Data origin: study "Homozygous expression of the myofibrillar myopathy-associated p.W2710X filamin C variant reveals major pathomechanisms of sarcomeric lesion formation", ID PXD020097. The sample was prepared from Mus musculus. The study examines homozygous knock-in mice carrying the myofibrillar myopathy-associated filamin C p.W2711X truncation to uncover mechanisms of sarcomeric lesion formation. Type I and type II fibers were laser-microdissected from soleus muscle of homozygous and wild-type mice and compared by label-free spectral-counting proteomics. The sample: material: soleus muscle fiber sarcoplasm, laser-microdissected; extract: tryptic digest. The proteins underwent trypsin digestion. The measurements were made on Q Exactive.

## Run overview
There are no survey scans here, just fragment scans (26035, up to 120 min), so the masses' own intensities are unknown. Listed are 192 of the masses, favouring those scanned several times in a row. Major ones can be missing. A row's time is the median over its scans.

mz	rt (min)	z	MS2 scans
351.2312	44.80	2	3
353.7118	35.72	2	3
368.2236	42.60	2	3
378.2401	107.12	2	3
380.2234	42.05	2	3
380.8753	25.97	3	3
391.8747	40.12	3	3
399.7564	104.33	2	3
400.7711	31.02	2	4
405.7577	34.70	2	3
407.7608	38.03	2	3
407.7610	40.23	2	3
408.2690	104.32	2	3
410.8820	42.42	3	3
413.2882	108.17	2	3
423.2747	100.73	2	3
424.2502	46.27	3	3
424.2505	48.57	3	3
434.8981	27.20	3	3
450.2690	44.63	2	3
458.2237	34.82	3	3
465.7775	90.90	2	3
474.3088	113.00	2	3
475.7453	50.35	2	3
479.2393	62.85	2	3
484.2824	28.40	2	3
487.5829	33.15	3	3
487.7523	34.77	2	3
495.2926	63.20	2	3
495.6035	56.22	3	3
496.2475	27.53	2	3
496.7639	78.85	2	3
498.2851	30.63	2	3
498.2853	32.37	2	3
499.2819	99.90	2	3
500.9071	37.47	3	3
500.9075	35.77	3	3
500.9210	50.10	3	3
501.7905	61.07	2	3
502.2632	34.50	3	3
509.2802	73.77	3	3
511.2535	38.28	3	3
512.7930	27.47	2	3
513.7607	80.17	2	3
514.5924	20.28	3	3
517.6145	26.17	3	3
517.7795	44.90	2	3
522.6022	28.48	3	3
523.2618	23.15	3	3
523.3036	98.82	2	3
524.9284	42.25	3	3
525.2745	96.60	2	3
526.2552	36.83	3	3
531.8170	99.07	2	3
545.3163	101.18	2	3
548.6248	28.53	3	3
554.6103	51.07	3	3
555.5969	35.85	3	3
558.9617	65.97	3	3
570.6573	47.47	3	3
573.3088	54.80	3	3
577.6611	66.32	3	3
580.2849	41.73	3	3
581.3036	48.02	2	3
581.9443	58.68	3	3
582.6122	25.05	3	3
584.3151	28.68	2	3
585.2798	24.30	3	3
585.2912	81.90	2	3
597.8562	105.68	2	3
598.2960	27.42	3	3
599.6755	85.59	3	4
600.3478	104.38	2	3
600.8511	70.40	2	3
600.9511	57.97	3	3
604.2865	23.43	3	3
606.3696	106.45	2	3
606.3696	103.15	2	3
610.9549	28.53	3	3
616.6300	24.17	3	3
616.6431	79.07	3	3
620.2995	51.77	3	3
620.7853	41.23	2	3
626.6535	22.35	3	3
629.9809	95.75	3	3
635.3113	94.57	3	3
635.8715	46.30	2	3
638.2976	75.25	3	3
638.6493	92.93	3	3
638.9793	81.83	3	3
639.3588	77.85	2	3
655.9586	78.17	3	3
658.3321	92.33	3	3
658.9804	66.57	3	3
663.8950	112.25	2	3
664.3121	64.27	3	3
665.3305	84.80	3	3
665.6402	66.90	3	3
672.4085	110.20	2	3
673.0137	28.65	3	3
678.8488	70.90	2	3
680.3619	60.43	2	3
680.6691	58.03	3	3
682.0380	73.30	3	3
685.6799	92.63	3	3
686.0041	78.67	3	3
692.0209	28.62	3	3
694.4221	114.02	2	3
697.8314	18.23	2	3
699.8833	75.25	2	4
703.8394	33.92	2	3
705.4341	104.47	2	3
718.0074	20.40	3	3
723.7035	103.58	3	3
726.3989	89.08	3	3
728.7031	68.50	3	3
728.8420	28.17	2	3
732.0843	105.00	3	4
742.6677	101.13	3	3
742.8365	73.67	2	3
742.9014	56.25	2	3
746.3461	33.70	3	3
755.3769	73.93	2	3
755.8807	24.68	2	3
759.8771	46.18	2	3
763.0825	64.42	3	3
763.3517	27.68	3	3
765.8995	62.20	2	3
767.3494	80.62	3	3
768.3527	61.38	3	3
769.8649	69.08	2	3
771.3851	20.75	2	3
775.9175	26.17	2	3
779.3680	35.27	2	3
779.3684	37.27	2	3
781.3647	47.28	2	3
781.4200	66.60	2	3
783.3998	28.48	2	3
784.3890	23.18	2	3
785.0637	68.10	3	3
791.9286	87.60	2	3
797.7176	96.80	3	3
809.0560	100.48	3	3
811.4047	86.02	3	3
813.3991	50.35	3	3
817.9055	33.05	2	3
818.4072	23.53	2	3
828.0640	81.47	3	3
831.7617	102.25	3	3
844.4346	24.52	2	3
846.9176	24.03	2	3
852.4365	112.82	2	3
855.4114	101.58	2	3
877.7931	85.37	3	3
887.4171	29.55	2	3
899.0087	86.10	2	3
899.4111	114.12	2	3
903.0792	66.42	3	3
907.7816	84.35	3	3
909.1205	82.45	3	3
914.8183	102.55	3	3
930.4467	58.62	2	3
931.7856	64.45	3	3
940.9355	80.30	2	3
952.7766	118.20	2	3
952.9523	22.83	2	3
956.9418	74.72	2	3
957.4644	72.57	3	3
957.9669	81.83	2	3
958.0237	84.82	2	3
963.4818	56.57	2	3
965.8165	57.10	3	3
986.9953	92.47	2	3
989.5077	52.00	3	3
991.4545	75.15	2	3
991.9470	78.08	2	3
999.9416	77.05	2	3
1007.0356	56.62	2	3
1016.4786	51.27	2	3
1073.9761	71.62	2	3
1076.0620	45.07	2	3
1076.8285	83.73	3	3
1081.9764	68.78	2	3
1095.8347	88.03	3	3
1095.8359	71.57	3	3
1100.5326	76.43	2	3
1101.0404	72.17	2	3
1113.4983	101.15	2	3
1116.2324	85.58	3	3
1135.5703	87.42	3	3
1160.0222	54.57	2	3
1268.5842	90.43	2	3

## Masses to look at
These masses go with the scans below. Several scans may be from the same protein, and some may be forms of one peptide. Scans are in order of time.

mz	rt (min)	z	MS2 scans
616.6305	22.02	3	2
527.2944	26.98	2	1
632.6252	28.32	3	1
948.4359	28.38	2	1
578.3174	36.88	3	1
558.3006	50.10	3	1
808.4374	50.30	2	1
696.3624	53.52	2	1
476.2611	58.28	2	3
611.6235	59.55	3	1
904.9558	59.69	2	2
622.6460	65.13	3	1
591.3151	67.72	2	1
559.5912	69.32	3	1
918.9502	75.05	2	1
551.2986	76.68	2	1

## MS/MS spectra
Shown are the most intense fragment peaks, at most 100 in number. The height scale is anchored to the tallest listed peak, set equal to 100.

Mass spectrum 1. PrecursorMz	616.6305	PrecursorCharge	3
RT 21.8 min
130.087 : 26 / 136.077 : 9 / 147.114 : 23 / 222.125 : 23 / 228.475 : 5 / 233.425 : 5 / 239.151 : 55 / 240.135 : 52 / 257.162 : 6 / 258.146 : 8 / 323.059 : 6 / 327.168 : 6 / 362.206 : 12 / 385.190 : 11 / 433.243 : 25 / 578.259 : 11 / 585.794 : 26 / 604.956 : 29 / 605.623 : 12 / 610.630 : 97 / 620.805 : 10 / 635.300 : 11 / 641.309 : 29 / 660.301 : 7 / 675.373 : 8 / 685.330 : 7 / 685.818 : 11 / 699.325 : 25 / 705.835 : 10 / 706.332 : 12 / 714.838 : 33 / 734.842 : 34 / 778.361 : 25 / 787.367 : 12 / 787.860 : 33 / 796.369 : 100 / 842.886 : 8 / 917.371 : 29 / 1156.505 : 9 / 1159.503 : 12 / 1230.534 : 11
Possible identities:
- QKYEETH(+57.02)AELEASQK, probability 0.55
- QKYEETHAE(+57.02)LEASQK, probability 0.15
These differ only in where the modification sits.
Protein: Myosin-2 (Myh2, G3UW82) (or a close relative), if the peptide is right
Identified fragments for the leading candidate: 130.087 y1-NH3, 136.077 immonium Y, 147.114 y1, 239.151 b2-H2O, 240.135 b2-NH3, 257.162 b2, 258.146 y2-NH3, 362.206 y3, 433.243 y4, 578.259 b9-H2O²⁺, 585.794 y10²⁺, 610.630 prec-H2O³⁺, 635.300 b10-NH3²⁺, 641.309 y11-H2O²⁺, 660.301 b5-H2O, 675.373 y6, 699.325 b11-H2O²⁺, 705.835 y12-H2O²⁺, 706.332 y12-NH3²⁺, 714.838 y12²⁺, 734.842 b12-H2O²⁺, 778.361 b13-H2O²⁺, 787.367 b13²⁺, 787.860 y13-NH3²⁺, 796.369 y13²⁺, 842.886 b14-NH3²⁺, 1156.505 b9-NH3

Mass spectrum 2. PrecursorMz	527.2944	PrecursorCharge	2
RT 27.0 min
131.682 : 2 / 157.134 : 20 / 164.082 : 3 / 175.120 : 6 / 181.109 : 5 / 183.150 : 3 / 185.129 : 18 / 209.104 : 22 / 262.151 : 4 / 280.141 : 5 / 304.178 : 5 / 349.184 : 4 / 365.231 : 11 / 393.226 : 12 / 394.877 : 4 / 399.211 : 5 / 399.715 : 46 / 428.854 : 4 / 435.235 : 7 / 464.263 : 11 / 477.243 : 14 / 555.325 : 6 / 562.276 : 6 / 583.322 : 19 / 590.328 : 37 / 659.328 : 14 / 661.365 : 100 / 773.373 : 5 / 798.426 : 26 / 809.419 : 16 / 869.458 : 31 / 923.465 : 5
Possible identities:
- ALAHALQSSR, probability 0.99
Protein: Myosin-2 (Myh2, G3UW82) (or a close relative)
Identified fragments: 157.134 a2, 175.120 y1, 181.109 AH-CO internal, 185.129 b2, 209.104 AH internal, 262.151 y2, 280.141 AHA internal, 349.184 y3, 365.231 a4, 393.226 b4, 399.715 y7²⁺, 435.235 y8²⁺, 464.263 b5, 477.243 y4, 590.328 y5, 661.365 y6, 798.426 y7, 869.458 y8

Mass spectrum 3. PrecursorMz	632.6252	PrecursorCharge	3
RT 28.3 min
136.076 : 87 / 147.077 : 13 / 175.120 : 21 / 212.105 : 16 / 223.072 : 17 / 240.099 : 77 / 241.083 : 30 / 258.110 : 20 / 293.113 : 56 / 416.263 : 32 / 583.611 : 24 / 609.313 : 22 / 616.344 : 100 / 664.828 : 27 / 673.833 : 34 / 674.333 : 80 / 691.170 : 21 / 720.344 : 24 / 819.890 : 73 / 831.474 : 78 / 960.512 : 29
Possible identities:
- EQYEEEQESKAELQR, probability 0.99
Protein: Myosin-2 (Myh2, G3UW82)
Identified fragments: 136.076 immonium Y, 175.120 y1, 240.099 b2-H2O, 241.083 b2-NH3, 258.110 b2, 293.113 YE internal, 416.263 y3, 609.313 y10²⁺, 616.344 y5, 664.828 y11-H2O²⁺, 673.833 y11²⁺, 819.890 y13²⁺, 831.474 y7, 960.512 y8

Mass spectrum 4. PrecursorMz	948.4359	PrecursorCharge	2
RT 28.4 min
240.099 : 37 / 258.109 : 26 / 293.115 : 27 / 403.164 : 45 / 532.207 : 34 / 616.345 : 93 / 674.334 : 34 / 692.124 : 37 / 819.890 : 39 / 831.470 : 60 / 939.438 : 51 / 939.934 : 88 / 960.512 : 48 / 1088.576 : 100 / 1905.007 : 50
The same neutral mass as scan 3, in a different charge state and at about the same time. Shared peaks include scan 3's b2, y5, y7, y8 and y13²⁺.
Possible identities:
- EQYEEEQESKAELQR, probability 0.90
Protein: Myosin-2 (Myh2, G3UW82)
Identified fragments: 240.099 b2-H2O, 258.109 b2, 293.115 YE internal, 403.164 b3-H2O, 532.207 b4-H2O, 616.345 y5, 819.890 y13²⁺, 831.470 y7, 939.438 prec-H2O²⁺, 939.934 prec-NH3²⁺, 960.512 y8, 1088.576 y9

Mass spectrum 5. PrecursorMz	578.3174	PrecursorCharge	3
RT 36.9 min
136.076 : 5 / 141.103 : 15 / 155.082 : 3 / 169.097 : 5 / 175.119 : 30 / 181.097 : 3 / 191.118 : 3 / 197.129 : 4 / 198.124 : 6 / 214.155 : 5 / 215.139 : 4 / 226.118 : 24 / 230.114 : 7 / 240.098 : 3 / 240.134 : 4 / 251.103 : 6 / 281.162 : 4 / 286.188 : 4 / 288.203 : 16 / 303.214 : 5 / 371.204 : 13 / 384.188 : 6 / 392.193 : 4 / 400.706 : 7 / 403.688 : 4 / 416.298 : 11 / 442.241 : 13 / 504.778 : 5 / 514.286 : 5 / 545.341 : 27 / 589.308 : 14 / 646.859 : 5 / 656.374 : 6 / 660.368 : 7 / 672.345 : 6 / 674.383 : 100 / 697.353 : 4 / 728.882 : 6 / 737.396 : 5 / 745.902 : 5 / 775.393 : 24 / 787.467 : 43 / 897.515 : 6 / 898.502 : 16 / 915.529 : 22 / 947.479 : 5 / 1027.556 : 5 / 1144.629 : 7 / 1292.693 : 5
Possible identities:
- (+57.02)-GKQAFTQQIEELKR, probability 0.75
Protein: Myosin-2 (Myh2, G3UW82) (or a close relative), if the peptide is right
Identified fragments: 175.119 y1, 226.118 b2-NH3, 230.114 TQ internal, 286.188 y2-NH3, 303.214 y2, 371.204 b3, 400.706 b7-H2O²⁺, 416.298 y3, 442.241 b4, 545.341 y4, 589.308 b5, 656.374 y5-H2O, 672.345 b6-H2O, 674.383 y5, 737.396 y12-NH3²⁺, 745.902 y12²⁺, 787.467 y6, 897.515 y7-H2O, 898.502 y7-NH3, 915.529 y7, 1144.629 y9

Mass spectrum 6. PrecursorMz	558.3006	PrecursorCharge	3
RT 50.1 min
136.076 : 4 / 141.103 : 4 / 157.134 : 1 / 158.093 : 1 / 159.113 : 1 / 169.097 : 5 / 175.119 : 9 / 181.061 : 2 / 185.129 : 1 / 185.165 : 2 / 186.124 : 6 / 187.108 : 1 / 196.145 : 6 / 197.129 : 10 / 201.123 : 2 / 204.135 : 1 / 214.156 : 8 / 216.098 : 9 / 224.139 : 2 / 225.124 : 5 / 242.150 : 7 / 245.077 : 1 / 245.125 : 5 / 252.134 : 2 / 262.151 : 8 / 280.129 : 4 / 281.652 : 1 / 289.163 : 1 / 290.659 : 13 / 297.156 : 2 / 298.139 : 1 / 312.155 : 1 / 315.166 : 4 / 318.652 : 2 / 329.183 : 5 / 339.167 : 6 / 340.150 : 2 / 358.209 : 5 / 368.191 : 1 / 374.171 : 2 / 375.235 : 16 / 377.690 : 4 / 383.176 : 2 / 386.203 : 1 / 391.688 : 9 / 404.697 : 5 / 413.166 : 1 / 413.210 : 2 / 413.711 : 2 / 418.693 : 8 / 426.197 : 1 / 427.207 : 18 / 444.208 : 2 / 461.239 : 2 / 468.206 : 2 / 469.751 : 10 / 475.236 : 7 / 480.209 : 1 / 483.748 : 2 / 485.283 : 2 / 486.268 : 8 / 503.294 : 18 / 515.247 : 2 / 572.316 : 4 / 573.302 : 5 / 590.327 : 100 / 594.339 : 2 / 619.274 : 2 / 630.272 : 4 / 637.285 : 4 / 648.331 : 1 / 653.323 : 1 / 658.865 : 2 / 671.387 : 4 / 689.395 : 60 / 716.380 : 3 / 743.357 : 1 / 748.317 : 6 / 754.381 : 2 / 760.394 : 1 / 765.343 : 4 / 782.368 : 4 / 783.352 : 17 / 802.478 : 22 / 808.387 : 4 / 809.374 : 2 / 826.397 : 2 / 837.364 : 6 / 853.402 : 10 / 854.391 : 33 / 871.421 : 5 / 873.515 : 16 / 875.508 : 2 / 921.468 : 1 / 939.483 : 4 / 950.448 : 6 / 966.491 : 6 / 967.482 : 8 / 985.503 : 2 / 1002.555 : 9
Possible identities:
- QLDEK(+57.02)EALVSQLSR, probability 0.70
Protein: Myosin-2 (Myh2, G3UW82), if the peptide is right
Identified fragments: 157.134 AL-CO internal, 158.093 y1-NH3, 159.113 VS-CO internal, 169.097 VS-H2O internal, 175.119 y1, 185.129 AL internal, 187.108 VS internal, 201.123 LS internal, 214.156 a2, 216.098 SQ internal, 224.139 b2-H2O, 225.124 b2-NH3, 242.150 b2, 245.077 DE internal, 245.125 y2-NH3, 262.151 y2, 297.156 EK(+57.02)-H2O internal, 315.166 EK(+57.02) internal, 329.183 a3, 339.167 b3-H2O, 340.150 b3-NH3, 358.209 y3-NH3, 368.191 K(+57.02)EA-H2O internal, 375.235 y3, 386.203 K(+57.02)EA internal, 391.688 b6-H2O²⁺, 426.197 EK(+57.02)E-H2O internal, 427.207 b7-H2O²⁺, 444.208 EK(+57.02)E internal, 468.206 b4-H2O, 483.748 b8-H2O²⁺, 485.283 y4-H2O, 486.268 y4-NH3, 503.294 y4, 515.247 EK(+57.02)EA internal, 572.316 y5-H2O, 573.302 y5-NH3, 590.327 y5, 594.339 y10²⁺, 653.323 b5-H2O, 658.865 y11²⁺, 671.387 y6-H2O, 689.395 y6, 716.380 y12²⁺, 782.368 b6-H2O, 783.352 b6-NH3, 802.478 y7, 853.402 b7-H2O, 854.391 b7-NH3, 871.421 b7, 873.515 y8, 966.491 b8-H2O, 967.482 b8-NH3, 1002.555 y9

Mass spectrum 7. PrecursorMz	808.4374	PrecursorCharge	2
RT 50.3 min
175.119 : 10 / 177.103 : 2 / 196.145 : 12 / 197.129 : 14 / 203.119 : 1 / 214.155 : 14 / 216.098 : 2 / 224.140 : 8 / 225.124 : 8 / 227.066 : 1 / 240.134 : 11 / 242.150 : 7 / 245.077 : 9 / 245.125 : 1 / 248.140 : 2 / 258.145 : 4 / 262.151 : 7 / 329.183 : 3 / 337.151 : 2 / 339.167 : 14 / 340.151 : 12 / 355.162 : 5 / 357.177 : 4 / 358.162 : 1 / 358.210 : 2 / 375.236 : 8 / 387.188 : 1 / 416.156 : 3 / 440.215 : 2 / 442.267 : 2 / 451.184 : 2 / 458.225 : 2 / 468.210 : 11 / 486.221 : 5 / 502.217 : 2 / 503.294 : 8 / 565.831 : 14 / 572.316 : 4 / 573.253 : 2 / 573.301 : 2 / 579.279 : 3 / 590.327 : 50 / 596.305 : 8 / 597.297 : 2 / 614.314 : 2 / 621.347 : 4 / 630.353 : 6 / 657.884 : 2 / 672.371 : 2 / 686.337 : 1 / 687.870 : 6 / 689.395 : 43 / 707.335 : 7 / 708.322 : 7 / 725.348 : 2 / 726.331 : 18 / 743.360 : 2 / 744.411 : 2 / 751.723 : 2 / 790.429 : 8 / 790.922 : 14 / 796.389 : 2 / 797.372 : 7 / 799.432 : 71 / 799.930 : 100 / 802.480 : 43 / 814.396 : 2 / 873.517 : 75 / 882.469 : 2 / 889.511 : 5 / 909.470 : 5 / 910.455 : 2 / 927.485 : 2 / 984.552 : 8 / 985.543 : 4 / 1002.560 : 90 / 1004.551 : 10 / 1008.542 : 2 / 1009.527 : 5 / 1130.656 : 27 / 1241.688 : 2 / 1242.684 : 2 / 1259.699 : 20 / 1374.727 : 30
Possible identities:
- QLDEKEALVSQLSR, probability 0.99
Protein: Myosin-2 (Myh2, G3UW82)
Identified fragments: 175.119 y1, 214.155 a2, 216.098 SQ internal, 224.140 b2-H2O, 225.124 b2-NH3, 227.066 DE-H2O internal, 240.134 EK-H2O internal, 242.150 b2, 245.077 DE internal, 245.125 y2-NH3, 258.145 EK internal, 262.151 y2, 329.183 a3, 339.167 b3-H2O, 340.151 b3-NH3, 357.177 b3, 358.162 LDE internal, 358.210 y3-NH3, 375.236 y3, 387.188 EKE internal, 442.267 KEAL internal, 458.225 a4, 468.210 b4-H2O, 486.221 b4, 502.217 DEKE internal, 503.294 y4, 565.831 y10²⁺, 572.316 y5-H2O, 573.301 y5-NH3, 590.327 y5, 596.305 b5-H2O, 614.314 b5, 621.347 y11-H2O²⁺, 630.353 y11²⁺, 672.371 y6-NH3, 687.870 y12²⁺, 689.395 y6, 725.348 b6-H2O, 726.331 b6-NH3, 743.360 b6, 744.411 y13²⁺, 796.389 b7-H2O, 797.372 b7-NH3, 799.432 prec-H2O²⁺, 799.930 prec-NH3²⁺, 802.480 y7, 814.396 b7, 873.517 y8, 909.470 b8-H2O, 910.455 b8-NH3, 927.485 b8, 984.552 y9-H2O, 985.543 y9-NH3, 1002.560 y9, 1008.542 b9-H2O, 1009.527 b9-NH3, 1130.656 y10, 1241.688 y11-H2O, 1242.684 y11-H2O 13C, 1259.699 y11, 1374.727 y12

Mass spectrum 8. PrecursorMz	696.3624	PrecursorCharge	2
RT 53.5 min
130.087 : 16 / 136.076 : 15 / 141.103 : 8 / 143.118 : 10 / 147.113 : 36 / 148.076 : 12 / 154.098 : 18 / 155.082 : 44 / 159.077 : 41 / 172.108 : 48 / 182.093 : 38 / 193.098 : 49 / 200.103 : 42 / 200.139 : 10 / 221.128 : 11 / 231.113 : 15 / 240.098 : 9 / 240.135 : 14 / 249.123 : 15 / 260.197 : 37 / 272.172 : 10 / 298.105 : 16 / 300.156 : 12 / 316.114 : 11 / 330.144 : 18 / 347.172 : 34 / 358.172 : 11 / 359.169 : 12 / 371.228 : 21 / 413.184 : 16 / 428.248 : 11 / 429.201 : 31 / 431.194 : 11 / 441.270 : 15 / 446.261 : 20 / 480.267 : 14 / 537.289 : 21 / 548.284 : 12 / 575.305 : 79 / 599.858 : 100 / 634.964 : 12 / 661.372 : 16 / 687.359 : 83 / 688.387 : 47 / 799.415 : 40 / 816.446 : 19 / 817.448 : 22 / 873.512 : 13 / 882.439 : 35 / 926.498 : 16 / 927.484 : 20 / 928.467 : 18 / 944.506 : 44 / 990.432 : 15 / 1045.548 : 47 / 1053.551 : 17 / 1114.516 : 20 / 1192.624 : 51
Possible identities:
- QAFTQQIEE(+57.02)LK, probability 0.70
Protein: Myosin-2 (Myh2, G3UW82) (or a close relative), if the peptide is right
Identified fragments: 130.087 y1-NH3, 147.113 y1, 172.108 a2, 182.093 b2-H2O, 200.103 b2, 221.128 FT-CO internal, 231.113 FT-H2O internal, 249.123 FT internal, 260.197 y2, 298.105 EE(+57.02)-H2O internal, 300.156 E(+57.02)L internal, 316.114 EE(+57.02) internal, 330.144 b3-NH3, 347.172 b3, 358.172 TQQ internal, 428.248 y3-H2O, 429.201 IEE(+57.02) internal, 431.194 b4-NH3, 446.261 y3, 575.305 y4, 687.359 prec-H2O²⁺, 688.387 y5, 799.415 b7-H2O, 816.446 y6, 926.498 y7-H2O, 927.484 y7-NH3, 944.506 y7, 1045.548 y8, 1114.516 b9-H2O, 1192.624 y9

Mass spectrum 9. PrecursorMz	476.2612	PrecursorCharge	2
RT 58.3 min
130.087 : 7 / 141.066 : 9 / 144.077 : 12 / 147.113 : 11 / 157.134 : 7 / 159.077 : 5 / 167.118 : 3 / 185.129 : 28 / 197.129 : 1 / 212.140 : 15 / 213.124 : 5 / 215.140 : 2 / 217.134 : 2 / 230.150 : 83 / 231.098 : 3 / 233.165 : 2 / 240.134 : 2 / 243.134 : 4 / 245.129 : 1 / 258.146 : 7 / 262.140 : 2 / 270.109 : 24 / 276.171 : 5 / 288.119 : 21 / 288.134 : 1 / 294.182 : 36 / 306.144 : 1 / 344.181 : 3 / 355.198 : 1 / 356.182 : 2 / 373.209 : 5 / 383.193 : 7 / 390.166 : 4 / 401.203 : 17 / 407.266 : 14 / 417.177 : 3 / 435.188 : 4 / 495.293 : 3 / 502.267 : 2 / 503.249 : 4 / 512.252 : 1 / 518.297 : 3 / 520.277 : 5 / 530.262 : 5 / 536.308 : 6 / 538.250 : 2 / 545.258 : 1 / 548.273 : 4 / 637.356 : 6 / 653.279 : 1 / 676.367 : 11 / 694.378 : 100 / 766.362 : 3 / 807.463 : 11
Possible identities:
- (+57.02)-SLGTELFK, probability 0.90
Protein: Myosin-2 (Myh2, G3UW82)
Identified fragments: 130.087 y1-NH3, 141.066 GT-H2O internal, 147.113 y1, 159.077 GT internal, 215.140 EL-CO internal, 230.150 a2, 231.098 TE internal, 240.134 b2-H2O, 243.134 EL internal, 258.146 b2, 270.109 GTE-H2O internal, 276.171 y2-H2O, 288.119 GTE internal, 294.182 y2, 344.181 TEL internal, 401.203 LGTE internal, 407.266 y3, 518.297 y4-H2O, 536.308 y4, 545.258 b5, 637.356 y5, 676.367 y6-H2O, 694.378 y6, 807.463 y7

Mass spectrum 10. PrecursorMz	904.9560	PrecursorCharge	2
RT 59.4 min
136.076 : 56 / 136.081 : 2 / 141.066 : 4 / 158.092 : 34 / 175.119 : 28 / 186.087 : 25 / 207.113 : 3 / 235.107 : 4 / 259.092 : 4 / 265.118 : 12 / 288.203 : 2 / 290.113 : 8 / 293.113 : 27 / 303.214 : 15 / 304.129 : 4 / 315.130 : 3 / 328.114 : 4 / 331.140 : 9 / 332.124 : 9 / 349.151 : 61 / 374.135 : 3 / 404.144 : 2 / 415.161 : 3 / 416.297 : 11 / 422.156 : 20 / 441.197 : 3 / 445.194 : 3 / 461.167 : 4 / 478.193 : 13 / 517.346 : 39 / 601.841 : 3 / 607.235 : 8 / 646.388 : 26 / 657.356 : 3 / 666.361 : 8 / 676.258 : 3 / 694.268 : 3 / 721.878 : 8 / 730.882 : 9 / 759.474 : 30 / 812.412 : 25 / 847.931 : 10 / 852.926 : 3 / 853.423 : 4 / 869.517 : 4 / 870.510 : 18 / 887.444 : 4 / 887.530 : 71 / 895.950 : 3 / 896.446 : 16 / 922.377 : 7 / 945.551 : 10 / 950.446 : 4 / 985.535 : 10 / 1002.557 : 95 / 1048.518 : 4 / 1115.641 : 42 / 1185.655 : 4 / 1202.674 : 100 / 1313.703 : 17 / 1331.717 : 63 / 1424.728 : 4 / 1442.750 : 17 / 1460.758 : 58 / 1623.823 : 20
Possible identities:
- NAYEESLDQLETLKR, probability 0.99
Protein: Myosin-2 (Myh2, G3UW82) (or a close relative)
Identified fragments: 136.076 immonium Y, 158.092 a2, 175.119 y1, 186.087 b2, 207.113 AY-CO internal, 235.107 AY internal, 259.092 EE internal, 265.118 YE-CO internal, 293.113 YE internal, 303.214 y2, 331.140 b3-H2O, 332.124 b3-NH3, 349.151 b3, 404.144 YEE-H2O internal, 416.297 y3, 422.156 YEE internal, 445.194 ESLD internal, 461.167 b4-NH3, 478.193 b4, 517.346 y4, 601.841 y10²⁺, 607.235 b5, 646.388 y5, 657.356 y11-H2O²⁺, 666.361 y11²⁺, 676.258 b6-H2O, 694.268 b6, 721.878 y12-H2O²⁺, 730.882 y12²⁺, 759.474 y6, 812.412 y13²⁺, 847.931 y14²⁺, 869.517 y7-H2O, 870.510 y7-NH3, 887.530 y7, 895.950 prec-H2O²⁺, 896.446 prec-NH3²⁺, 922.377 b8, 985.535 y8-NH3, 1002.557 y8, 1115.641 y9, 1185.655 y10-NH3, 1202.674 y10, 1313.703 y11-H2O, 1331.717 y11, 1442.750 y12-H2O, 1460.758 y12, 1623.823 y13

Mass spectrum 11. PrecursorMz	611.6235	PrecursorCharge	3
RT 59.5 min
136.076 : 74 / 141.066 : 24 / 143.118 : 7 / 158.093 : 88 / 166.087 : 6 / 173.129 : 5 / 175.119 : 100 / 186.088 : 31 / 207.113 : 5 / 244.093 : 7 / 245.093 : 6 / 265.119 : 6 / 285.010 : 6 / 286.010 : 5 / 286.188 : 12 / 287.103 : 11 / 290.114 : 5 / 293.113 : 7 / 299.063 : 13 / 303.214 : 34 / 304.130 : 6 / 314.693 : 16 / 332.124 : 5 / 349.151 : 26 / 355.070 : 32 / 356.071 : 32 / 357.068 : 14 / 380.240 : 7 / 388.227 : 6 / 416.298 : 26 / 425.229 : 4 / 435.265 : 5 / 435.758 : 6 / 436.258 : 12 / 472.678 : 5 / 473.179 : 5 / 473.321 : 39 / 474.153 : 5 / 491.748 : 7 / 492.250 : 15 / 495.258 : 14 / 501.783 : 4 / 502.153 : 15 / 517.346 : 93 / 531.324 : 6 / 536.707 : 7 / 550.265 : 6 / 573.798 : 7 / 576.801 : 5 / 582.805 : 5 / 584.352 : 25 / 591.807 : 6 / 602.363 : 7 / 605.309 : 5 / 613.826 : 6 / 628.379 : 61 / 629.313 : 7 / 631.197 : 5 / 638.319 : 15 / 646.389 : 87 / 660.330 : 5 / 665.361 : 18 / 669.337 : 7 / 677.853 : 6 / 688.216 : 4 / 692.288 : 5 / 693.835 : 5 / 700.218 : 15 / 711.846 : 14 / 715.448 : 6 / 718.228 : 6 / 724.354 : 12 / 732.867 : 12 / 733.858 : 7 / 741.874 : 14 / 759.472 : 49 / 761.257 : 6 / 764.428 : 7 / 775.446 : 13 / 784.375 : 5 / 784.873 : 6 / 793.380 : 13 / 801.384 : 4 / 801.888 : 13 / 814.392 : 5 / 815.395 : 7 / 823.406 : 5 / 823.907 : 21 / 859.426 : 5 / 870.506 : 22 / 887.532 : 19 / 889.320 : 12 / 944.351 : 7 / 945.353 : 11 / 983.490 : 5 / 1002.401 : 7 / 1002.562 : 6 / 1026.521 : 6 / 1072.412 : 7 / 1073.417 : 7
Against scan 10, this peptide measures about 23.95 Da heavier. Recurring here: that scan's y1, y2, y3, y4, y5, y6, y7 and y8. Moved by the same mass: that scan's b4 to 502.153, b5 to 631.197, b6 to 718.228.
Possible identities:
- NAYEESLDQLETLKR and an aluminium ion in place of three protons (+23.958 Da), position not fixed by the fragments, probability 0.90
Protein: Myosin-2 (Myh2, G3UW82) (or a close relative)
Identified fragments: 136.076 immonium Y, 158.093 a2, 175.119 y1, 186.088 b2, 244.093 DQ internal, 286.188 y2-NH3, 303.214 y2, 314.693 y5-H2O²⁺, 332.124 b3-NH3, 349.151 b3, 380.240 y6²⁺, 416.298 y3, 435.265 y7-H2O²⁺, 435.758 y7-NH3²⁺, 474.153 a4, 501.783 y8²⁺, 502.153 b4, 517.346 y4, 628.379 y5-H2O, 631.197 b5, 646.389 y5, 700.218 b6-H2O, 718.228 b6, 733.858 y12-H2O²⁺, 759.472 y6, 815.395 y13-H2O²⁺, 870.506 y7-NH3, 887.532 y7, 1002.562 y8

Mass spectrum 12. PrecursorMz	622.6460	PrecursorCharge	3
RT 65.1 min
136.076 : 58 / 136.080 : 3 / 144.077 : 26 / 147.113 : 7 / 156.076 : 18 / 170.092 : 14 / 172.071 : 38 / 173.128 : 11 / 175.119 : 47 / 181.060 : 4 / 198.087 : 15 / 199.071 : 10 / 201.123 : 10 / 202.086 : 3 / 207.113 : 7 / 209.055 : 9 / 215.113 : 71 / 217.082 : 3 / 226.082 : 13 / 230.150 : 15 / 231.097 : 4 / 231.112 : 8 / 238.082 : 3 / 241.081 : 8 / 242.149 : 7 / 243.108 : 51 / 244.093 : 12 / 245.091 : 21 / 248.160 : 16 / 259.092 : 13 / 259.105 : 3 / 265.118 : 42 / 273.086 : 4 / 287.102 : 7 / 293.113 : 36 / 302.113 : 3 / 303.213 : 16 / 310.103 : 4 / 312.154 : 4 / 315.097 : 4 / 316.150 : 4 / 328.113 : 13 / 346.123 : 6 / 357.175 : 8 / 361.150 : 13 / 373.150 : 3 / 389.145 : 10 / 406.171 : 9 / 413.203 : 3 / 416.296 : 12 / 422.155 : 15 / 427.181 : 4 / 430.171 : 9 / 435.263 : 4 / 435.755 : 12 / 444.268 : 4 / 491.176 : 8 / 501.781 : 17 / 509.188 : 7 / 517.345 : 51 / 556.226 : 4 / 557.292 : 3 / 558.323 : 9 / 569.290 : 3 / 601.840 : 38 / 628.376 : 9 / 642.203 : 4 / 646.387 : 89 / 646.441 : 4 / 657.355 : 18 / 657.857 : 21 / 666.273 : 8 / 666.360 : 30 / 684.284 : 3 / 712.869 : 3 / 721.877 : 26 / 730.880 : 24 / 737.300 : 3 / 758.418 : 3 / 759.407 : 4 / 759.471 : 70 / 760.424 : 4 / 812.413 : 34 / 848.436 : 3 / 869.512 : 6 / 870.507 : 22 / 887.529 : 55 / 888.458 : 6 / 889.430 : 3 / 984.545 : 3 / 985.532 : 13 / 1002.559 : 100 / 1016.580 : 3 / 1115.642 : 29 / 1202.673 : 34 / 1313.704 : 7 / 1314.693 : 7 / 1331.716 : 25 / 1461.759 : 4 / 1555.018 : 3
Relative to scan 10, the neutral mass is about 57.02 Da heavier. Shared peaks include scan 10's y8, y9, y10, y10²⁺, y11, y11²⁺, y12²⁺ and y13²⁺. Moved by the same mass: scan 10's b2 to 243.108, b3 to 406.171.
Possible identities:
- (+57.02)-NAYEESLDQLETLKR, probability 0.85
Protein: Myosin-2 (Myh2, G3UW82) (or a close relative)
Identified fragments: 136.076 immonium Y, 144.077 a1, 172.071 b1, 173.128 SL-CO internal, 175.119 y1, 199.071 ES-H2O internal, 201.123 SL internal, 215.113 a2, 217.082 ES internal, 226.082 b2-NH3, 231.097 ET internal, 241.081 EE-H2O internal, 242.149 QL internal, 243.108 b2, 244.093 DQ internal, 259.092 EE internal, 265.118 YE-CO internal, 293.113 YE internal, 303.213 y2, 316.150 SLD internal, 328.113 EES-H2O internal, 346.123 EES internal, 357.175 LDQ internal, 389.145 b3-NH3, 406.171 b3, 416.296 y3, 422.155 YEE internal, 435.263 y7-H2O²⁺, 435.755 y7-NH3²⁺, 444.268 y7²⁺, 501.781 y8²⁺, 509.188 YEES internal, 517.345 y4, 558.323 y9²⁺, 601.840 y10²⁺, 628.376 y5-H2O, 646.387 y5, 657.355 y11-H2O²⁺, 657.857 y11-H2O²⁺ 13C, 666.360 y11²⁺, 721.877 y12-H2O²⁺, 730.880 y12²⁺, 759.471 y6, 812.413 y13²⁺, 869.512 y7-H2O, 870.507 y7-NH3, 887.529 y7, 984.545 y8-H2O, 985.532 y8-NH3, 1002.559 y8, 1115.642 y9, 1202.673 y10, 1313.704 y11-H2O, 1314.693 y11-NH3, 1331.716 y11

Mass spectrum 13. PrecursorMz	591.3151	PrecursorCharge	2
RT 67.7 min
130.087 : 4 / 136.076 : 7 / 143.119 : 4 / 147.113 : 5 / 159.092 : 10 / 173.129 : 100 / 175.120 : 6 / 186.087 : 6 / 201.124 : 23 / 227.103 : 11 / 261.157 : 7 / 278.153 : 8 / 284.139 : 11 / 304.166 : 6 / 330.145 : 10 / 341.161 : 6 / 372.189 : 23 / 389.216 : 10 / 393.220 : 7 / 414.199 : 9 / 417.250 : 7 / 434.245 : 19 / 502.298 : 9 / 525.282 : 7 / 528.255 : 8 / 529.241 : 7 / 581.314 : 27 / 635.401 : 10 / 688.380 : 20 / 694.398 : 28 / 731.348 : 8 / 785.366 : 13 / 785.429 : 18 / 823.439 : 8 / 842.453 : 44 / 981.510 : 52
Possible identities:
- SLGTELFK(+27.99)MK, probability 0.90
Protein: Myosin-2 (Myh2, G3UW82)
Identified fragments: 130.087 y1-NH3, 147.113 y1, 173.129 a2, 201.124 b2, 278.153 y2, 304.166 FK(+27.99) internal, 417.250 LFK(+27.99) internal, 434.245 y3, 581.314 y4, 694.398 y5, 823.439 y6, 981.510 y8

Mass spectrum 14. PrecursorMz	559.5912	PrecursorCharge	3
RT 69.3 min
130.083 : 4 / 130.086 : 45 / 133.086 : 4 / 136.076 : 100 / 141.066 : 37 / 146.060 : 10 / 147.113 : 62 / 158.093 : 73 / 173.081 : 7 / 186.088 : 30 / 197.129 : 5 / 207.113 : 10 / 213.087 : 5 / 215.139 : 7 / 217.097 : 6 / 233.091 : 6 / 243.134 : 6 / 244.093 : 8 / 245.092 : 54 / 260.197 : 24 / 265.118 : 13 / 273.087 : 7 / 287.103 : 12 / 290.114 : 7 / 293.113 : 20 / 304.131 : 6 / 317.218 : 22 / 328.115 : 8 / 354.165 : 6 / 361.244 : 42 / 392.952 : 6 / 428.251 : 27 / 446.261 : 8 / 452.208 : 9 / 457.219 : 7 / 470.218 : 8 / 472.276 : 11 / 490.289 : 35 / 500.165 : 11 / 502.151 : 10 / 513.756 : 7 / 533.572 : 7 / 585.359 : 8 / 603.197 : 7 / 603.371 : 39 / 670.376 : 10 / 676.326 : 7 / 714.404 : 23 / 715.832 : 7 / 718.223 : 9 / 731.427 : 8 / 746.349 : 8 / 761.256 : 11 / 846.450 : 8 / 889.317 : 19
Relative to scan 11, the neutral mass is about 156.10 Da lighter. The peaks in common include scan 11's b2, b4 and b6. Moved by the same mass: that scan's y2 to 147.113 (y1 here), y3 to 260.197 (y2 here), y4 to 361.244 (y3 here), y5 to 490.289 (y4 here), y6 to 603.371 (y5 here).
Possible identities:
- NAYEESLDQLETLK and an aluminium ion in place of three protons (+23.958 Da), position not fixed by the fragments, probability 0.90
Protein: Myosin-2 (Myh2, G3UW82) (or a close relative)
Identified fragments: 130.086 y1-NH3, 136.076 immonium Y, 147.113 y1, 158.093 a2, 186.088 b2, 197.129 TL-H2O internal, 215.139 TL internal, 243.134 LE internal, 244.093 DQ internal, 260.197 y2, 361.244 y3, 472.276 y4-H2O, 490.289 y4, 502.151 b4, 585.359 y5-H2O, 603.371 y5, 714.404 y6-NH3, 718.223 b6, 731.427 y6, 746.349 y12²⁺, 846.450 y7

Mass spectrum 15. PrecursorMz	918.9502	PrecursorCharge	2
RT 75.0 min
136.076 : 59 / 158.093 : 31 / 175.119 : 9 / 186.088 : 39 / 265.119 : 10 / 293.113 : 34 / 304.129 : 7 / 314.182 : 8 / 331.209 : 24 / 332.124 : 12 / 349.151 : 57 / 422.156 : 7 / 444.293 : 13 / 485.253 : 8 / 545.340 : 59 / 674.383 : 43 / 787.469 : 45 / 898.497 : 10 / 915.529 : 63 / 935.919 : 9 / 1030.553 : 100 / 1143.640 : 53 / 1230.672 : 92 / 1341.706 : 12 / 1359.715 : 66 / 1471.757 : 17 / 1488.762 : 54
Compared with scan 10, this peptide measures about 27.99 Da heavier. The peaks in common include scan 10's b2, b3 and y1. Shifted by that mass: that scan's y2 to 331.209, y3 to 444.293, y4 to 545.340, y5 to 674.383, y6 to 787.469.
Possible identities:
- NAYEESLDQLETLK(+27.99)R, probability 0.90
Protein: Myosin-2 (Myh2, G3UW82) (or a close relative)
Identified fragments: 136.076 immonium Y, 158.093 a2, 175.119 y1, 186.088 b2, 265.119 YE-CO internal, 293.113 YE internal, 314.182 y2-NH3, 331.209 y2, 332.124 b3-NH3, 349.151 b3, 422.156 YEE internal, 444.293 y3, 545.340 y4, 674.383 y5, 787.469 y6, 898.497 y7-NH3, 915.529 y7, 1030.553 y8, 1143.640 y9, 1230.672 y10, 1341.706 y11-H2O, 1359.715 y11, 1488.762 y12

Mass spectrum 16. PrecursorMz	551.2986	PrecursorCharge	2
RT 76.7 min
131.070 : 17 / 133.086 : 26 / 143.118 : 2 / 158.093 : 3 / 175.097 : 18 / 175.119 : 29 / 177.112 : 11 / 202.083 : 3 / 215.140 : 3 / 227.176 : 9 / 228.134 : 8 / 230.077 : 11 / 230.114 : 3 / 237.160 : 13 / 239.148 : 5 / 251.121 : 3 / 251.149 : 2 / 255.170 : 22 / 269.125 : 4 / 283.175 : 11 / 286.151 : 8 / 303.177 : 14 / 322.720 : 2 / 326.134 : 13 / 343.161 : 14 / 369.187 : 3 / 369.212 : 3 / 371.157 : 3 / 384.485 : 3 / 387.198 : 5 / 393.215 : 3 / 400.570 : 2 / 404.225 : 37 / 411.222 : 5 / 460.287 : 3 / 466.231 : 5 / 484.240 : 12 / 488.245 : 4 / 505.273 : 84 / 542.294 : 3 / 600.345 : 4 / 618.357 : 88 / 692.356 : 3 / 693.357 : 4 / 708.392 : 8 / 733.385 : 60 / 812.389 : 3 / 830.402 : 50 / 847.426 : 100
Possible identities:
- (+27.99)-LINDLTTQR, probability 0.90
Protein: Myosin-2 (Myh2, G3UW82)
Identified fragments: 158.093 y1-NH3, 175.119 y1, 202.083 ND-CO internal, 215.140 LT internal, 227.176 a2, 228.134 IN internal, 230.077 ND internal, 230.114 TQ internal, 237.160 b2-H2O, 255.170 b2, 286.151 y2-NH3, 303.177 y2, 343.161 IND internal, 369.212 b3, 387.198 y3-NH3, 404.225 y3, 466.231 b4-H2O, 484.240 b4, 488.245 y4-NH3, 505.273 y4, 542.294 prec-H2O²⁺, 600.345 y5-H2O, 618.357 y5, 733.385 y6, 830.402 y7-NH3, 847.426 y7

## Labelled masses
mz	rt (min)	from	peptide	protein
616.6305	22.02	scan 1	QKYEETH(+57.02)AELEASQK (uncertain)	Myh2 (or a close relative), if the peptide is right
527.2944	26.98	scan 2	ALAHALQSSR	Myh2 (or a close relative)
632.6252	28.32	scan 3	EQYEEEQESKAELQR	Myh2
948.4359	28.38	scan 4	EQYEEEQESKAELQR	Myh2
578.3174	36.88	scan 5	(+57.02)-GKQAFTQQIEELKR (uncertain)	Myh2 (or a close relative), if the peptide is right
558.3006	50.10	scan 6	QLDEK(+57.02)EALVSQLSR (uncertain)	Myh2, if the peptide is right
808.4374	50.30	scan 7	QLDEKEALVSQLSR	Myh2
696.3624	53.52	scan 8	QAFTQQIEE(+57.02)LK (uncertain)	Myh2 (or a close relative), if the peptide is right
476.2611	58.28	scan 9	(+57.02)-SLGTELFK	Myh2
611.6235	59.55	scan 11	NAYEESLDQLETLKR with an aluminium ion in place of three protons (+23.958 Da) (unlocalised)	Myh2 (or a close relative)
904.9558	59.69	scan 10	NAYEESLDQLETLKR	Myh2 (or a close relative)
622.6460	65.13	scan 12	(+57.02)-NAYEESLDQLETLKR	Myh2 (or a close relative)
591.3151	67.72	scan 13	SLGTELFK(+27.99)MK	Myh2
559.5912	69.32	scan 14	NAYEESLDQLETLK with an aluminium ion in place of three protons (+23.958 Da) (unlocalised)	Myh2 (or a close relative)
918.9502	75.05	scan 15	NAYEESLDQLETLK(+27.99)R	Myh2 (or a close relative)
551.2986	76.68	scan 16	(+27.99)-LINDLTTQR	Myh2

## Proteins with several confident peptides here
- Scans 2, 3, 4, 7, 9, 10, 11, 12, 13, 14, 15 and 16: 8 peptides of Myosin-2 (Myh2, G3UW82). These scans cover residues 1276-1284, 1297-1310, 1335-1344, 1352-1366 and 1483-1507 of its 1942 residues. 3 of the peptides could also come from a close relative. Scans 1, 5, 6 and 8 may belong here too.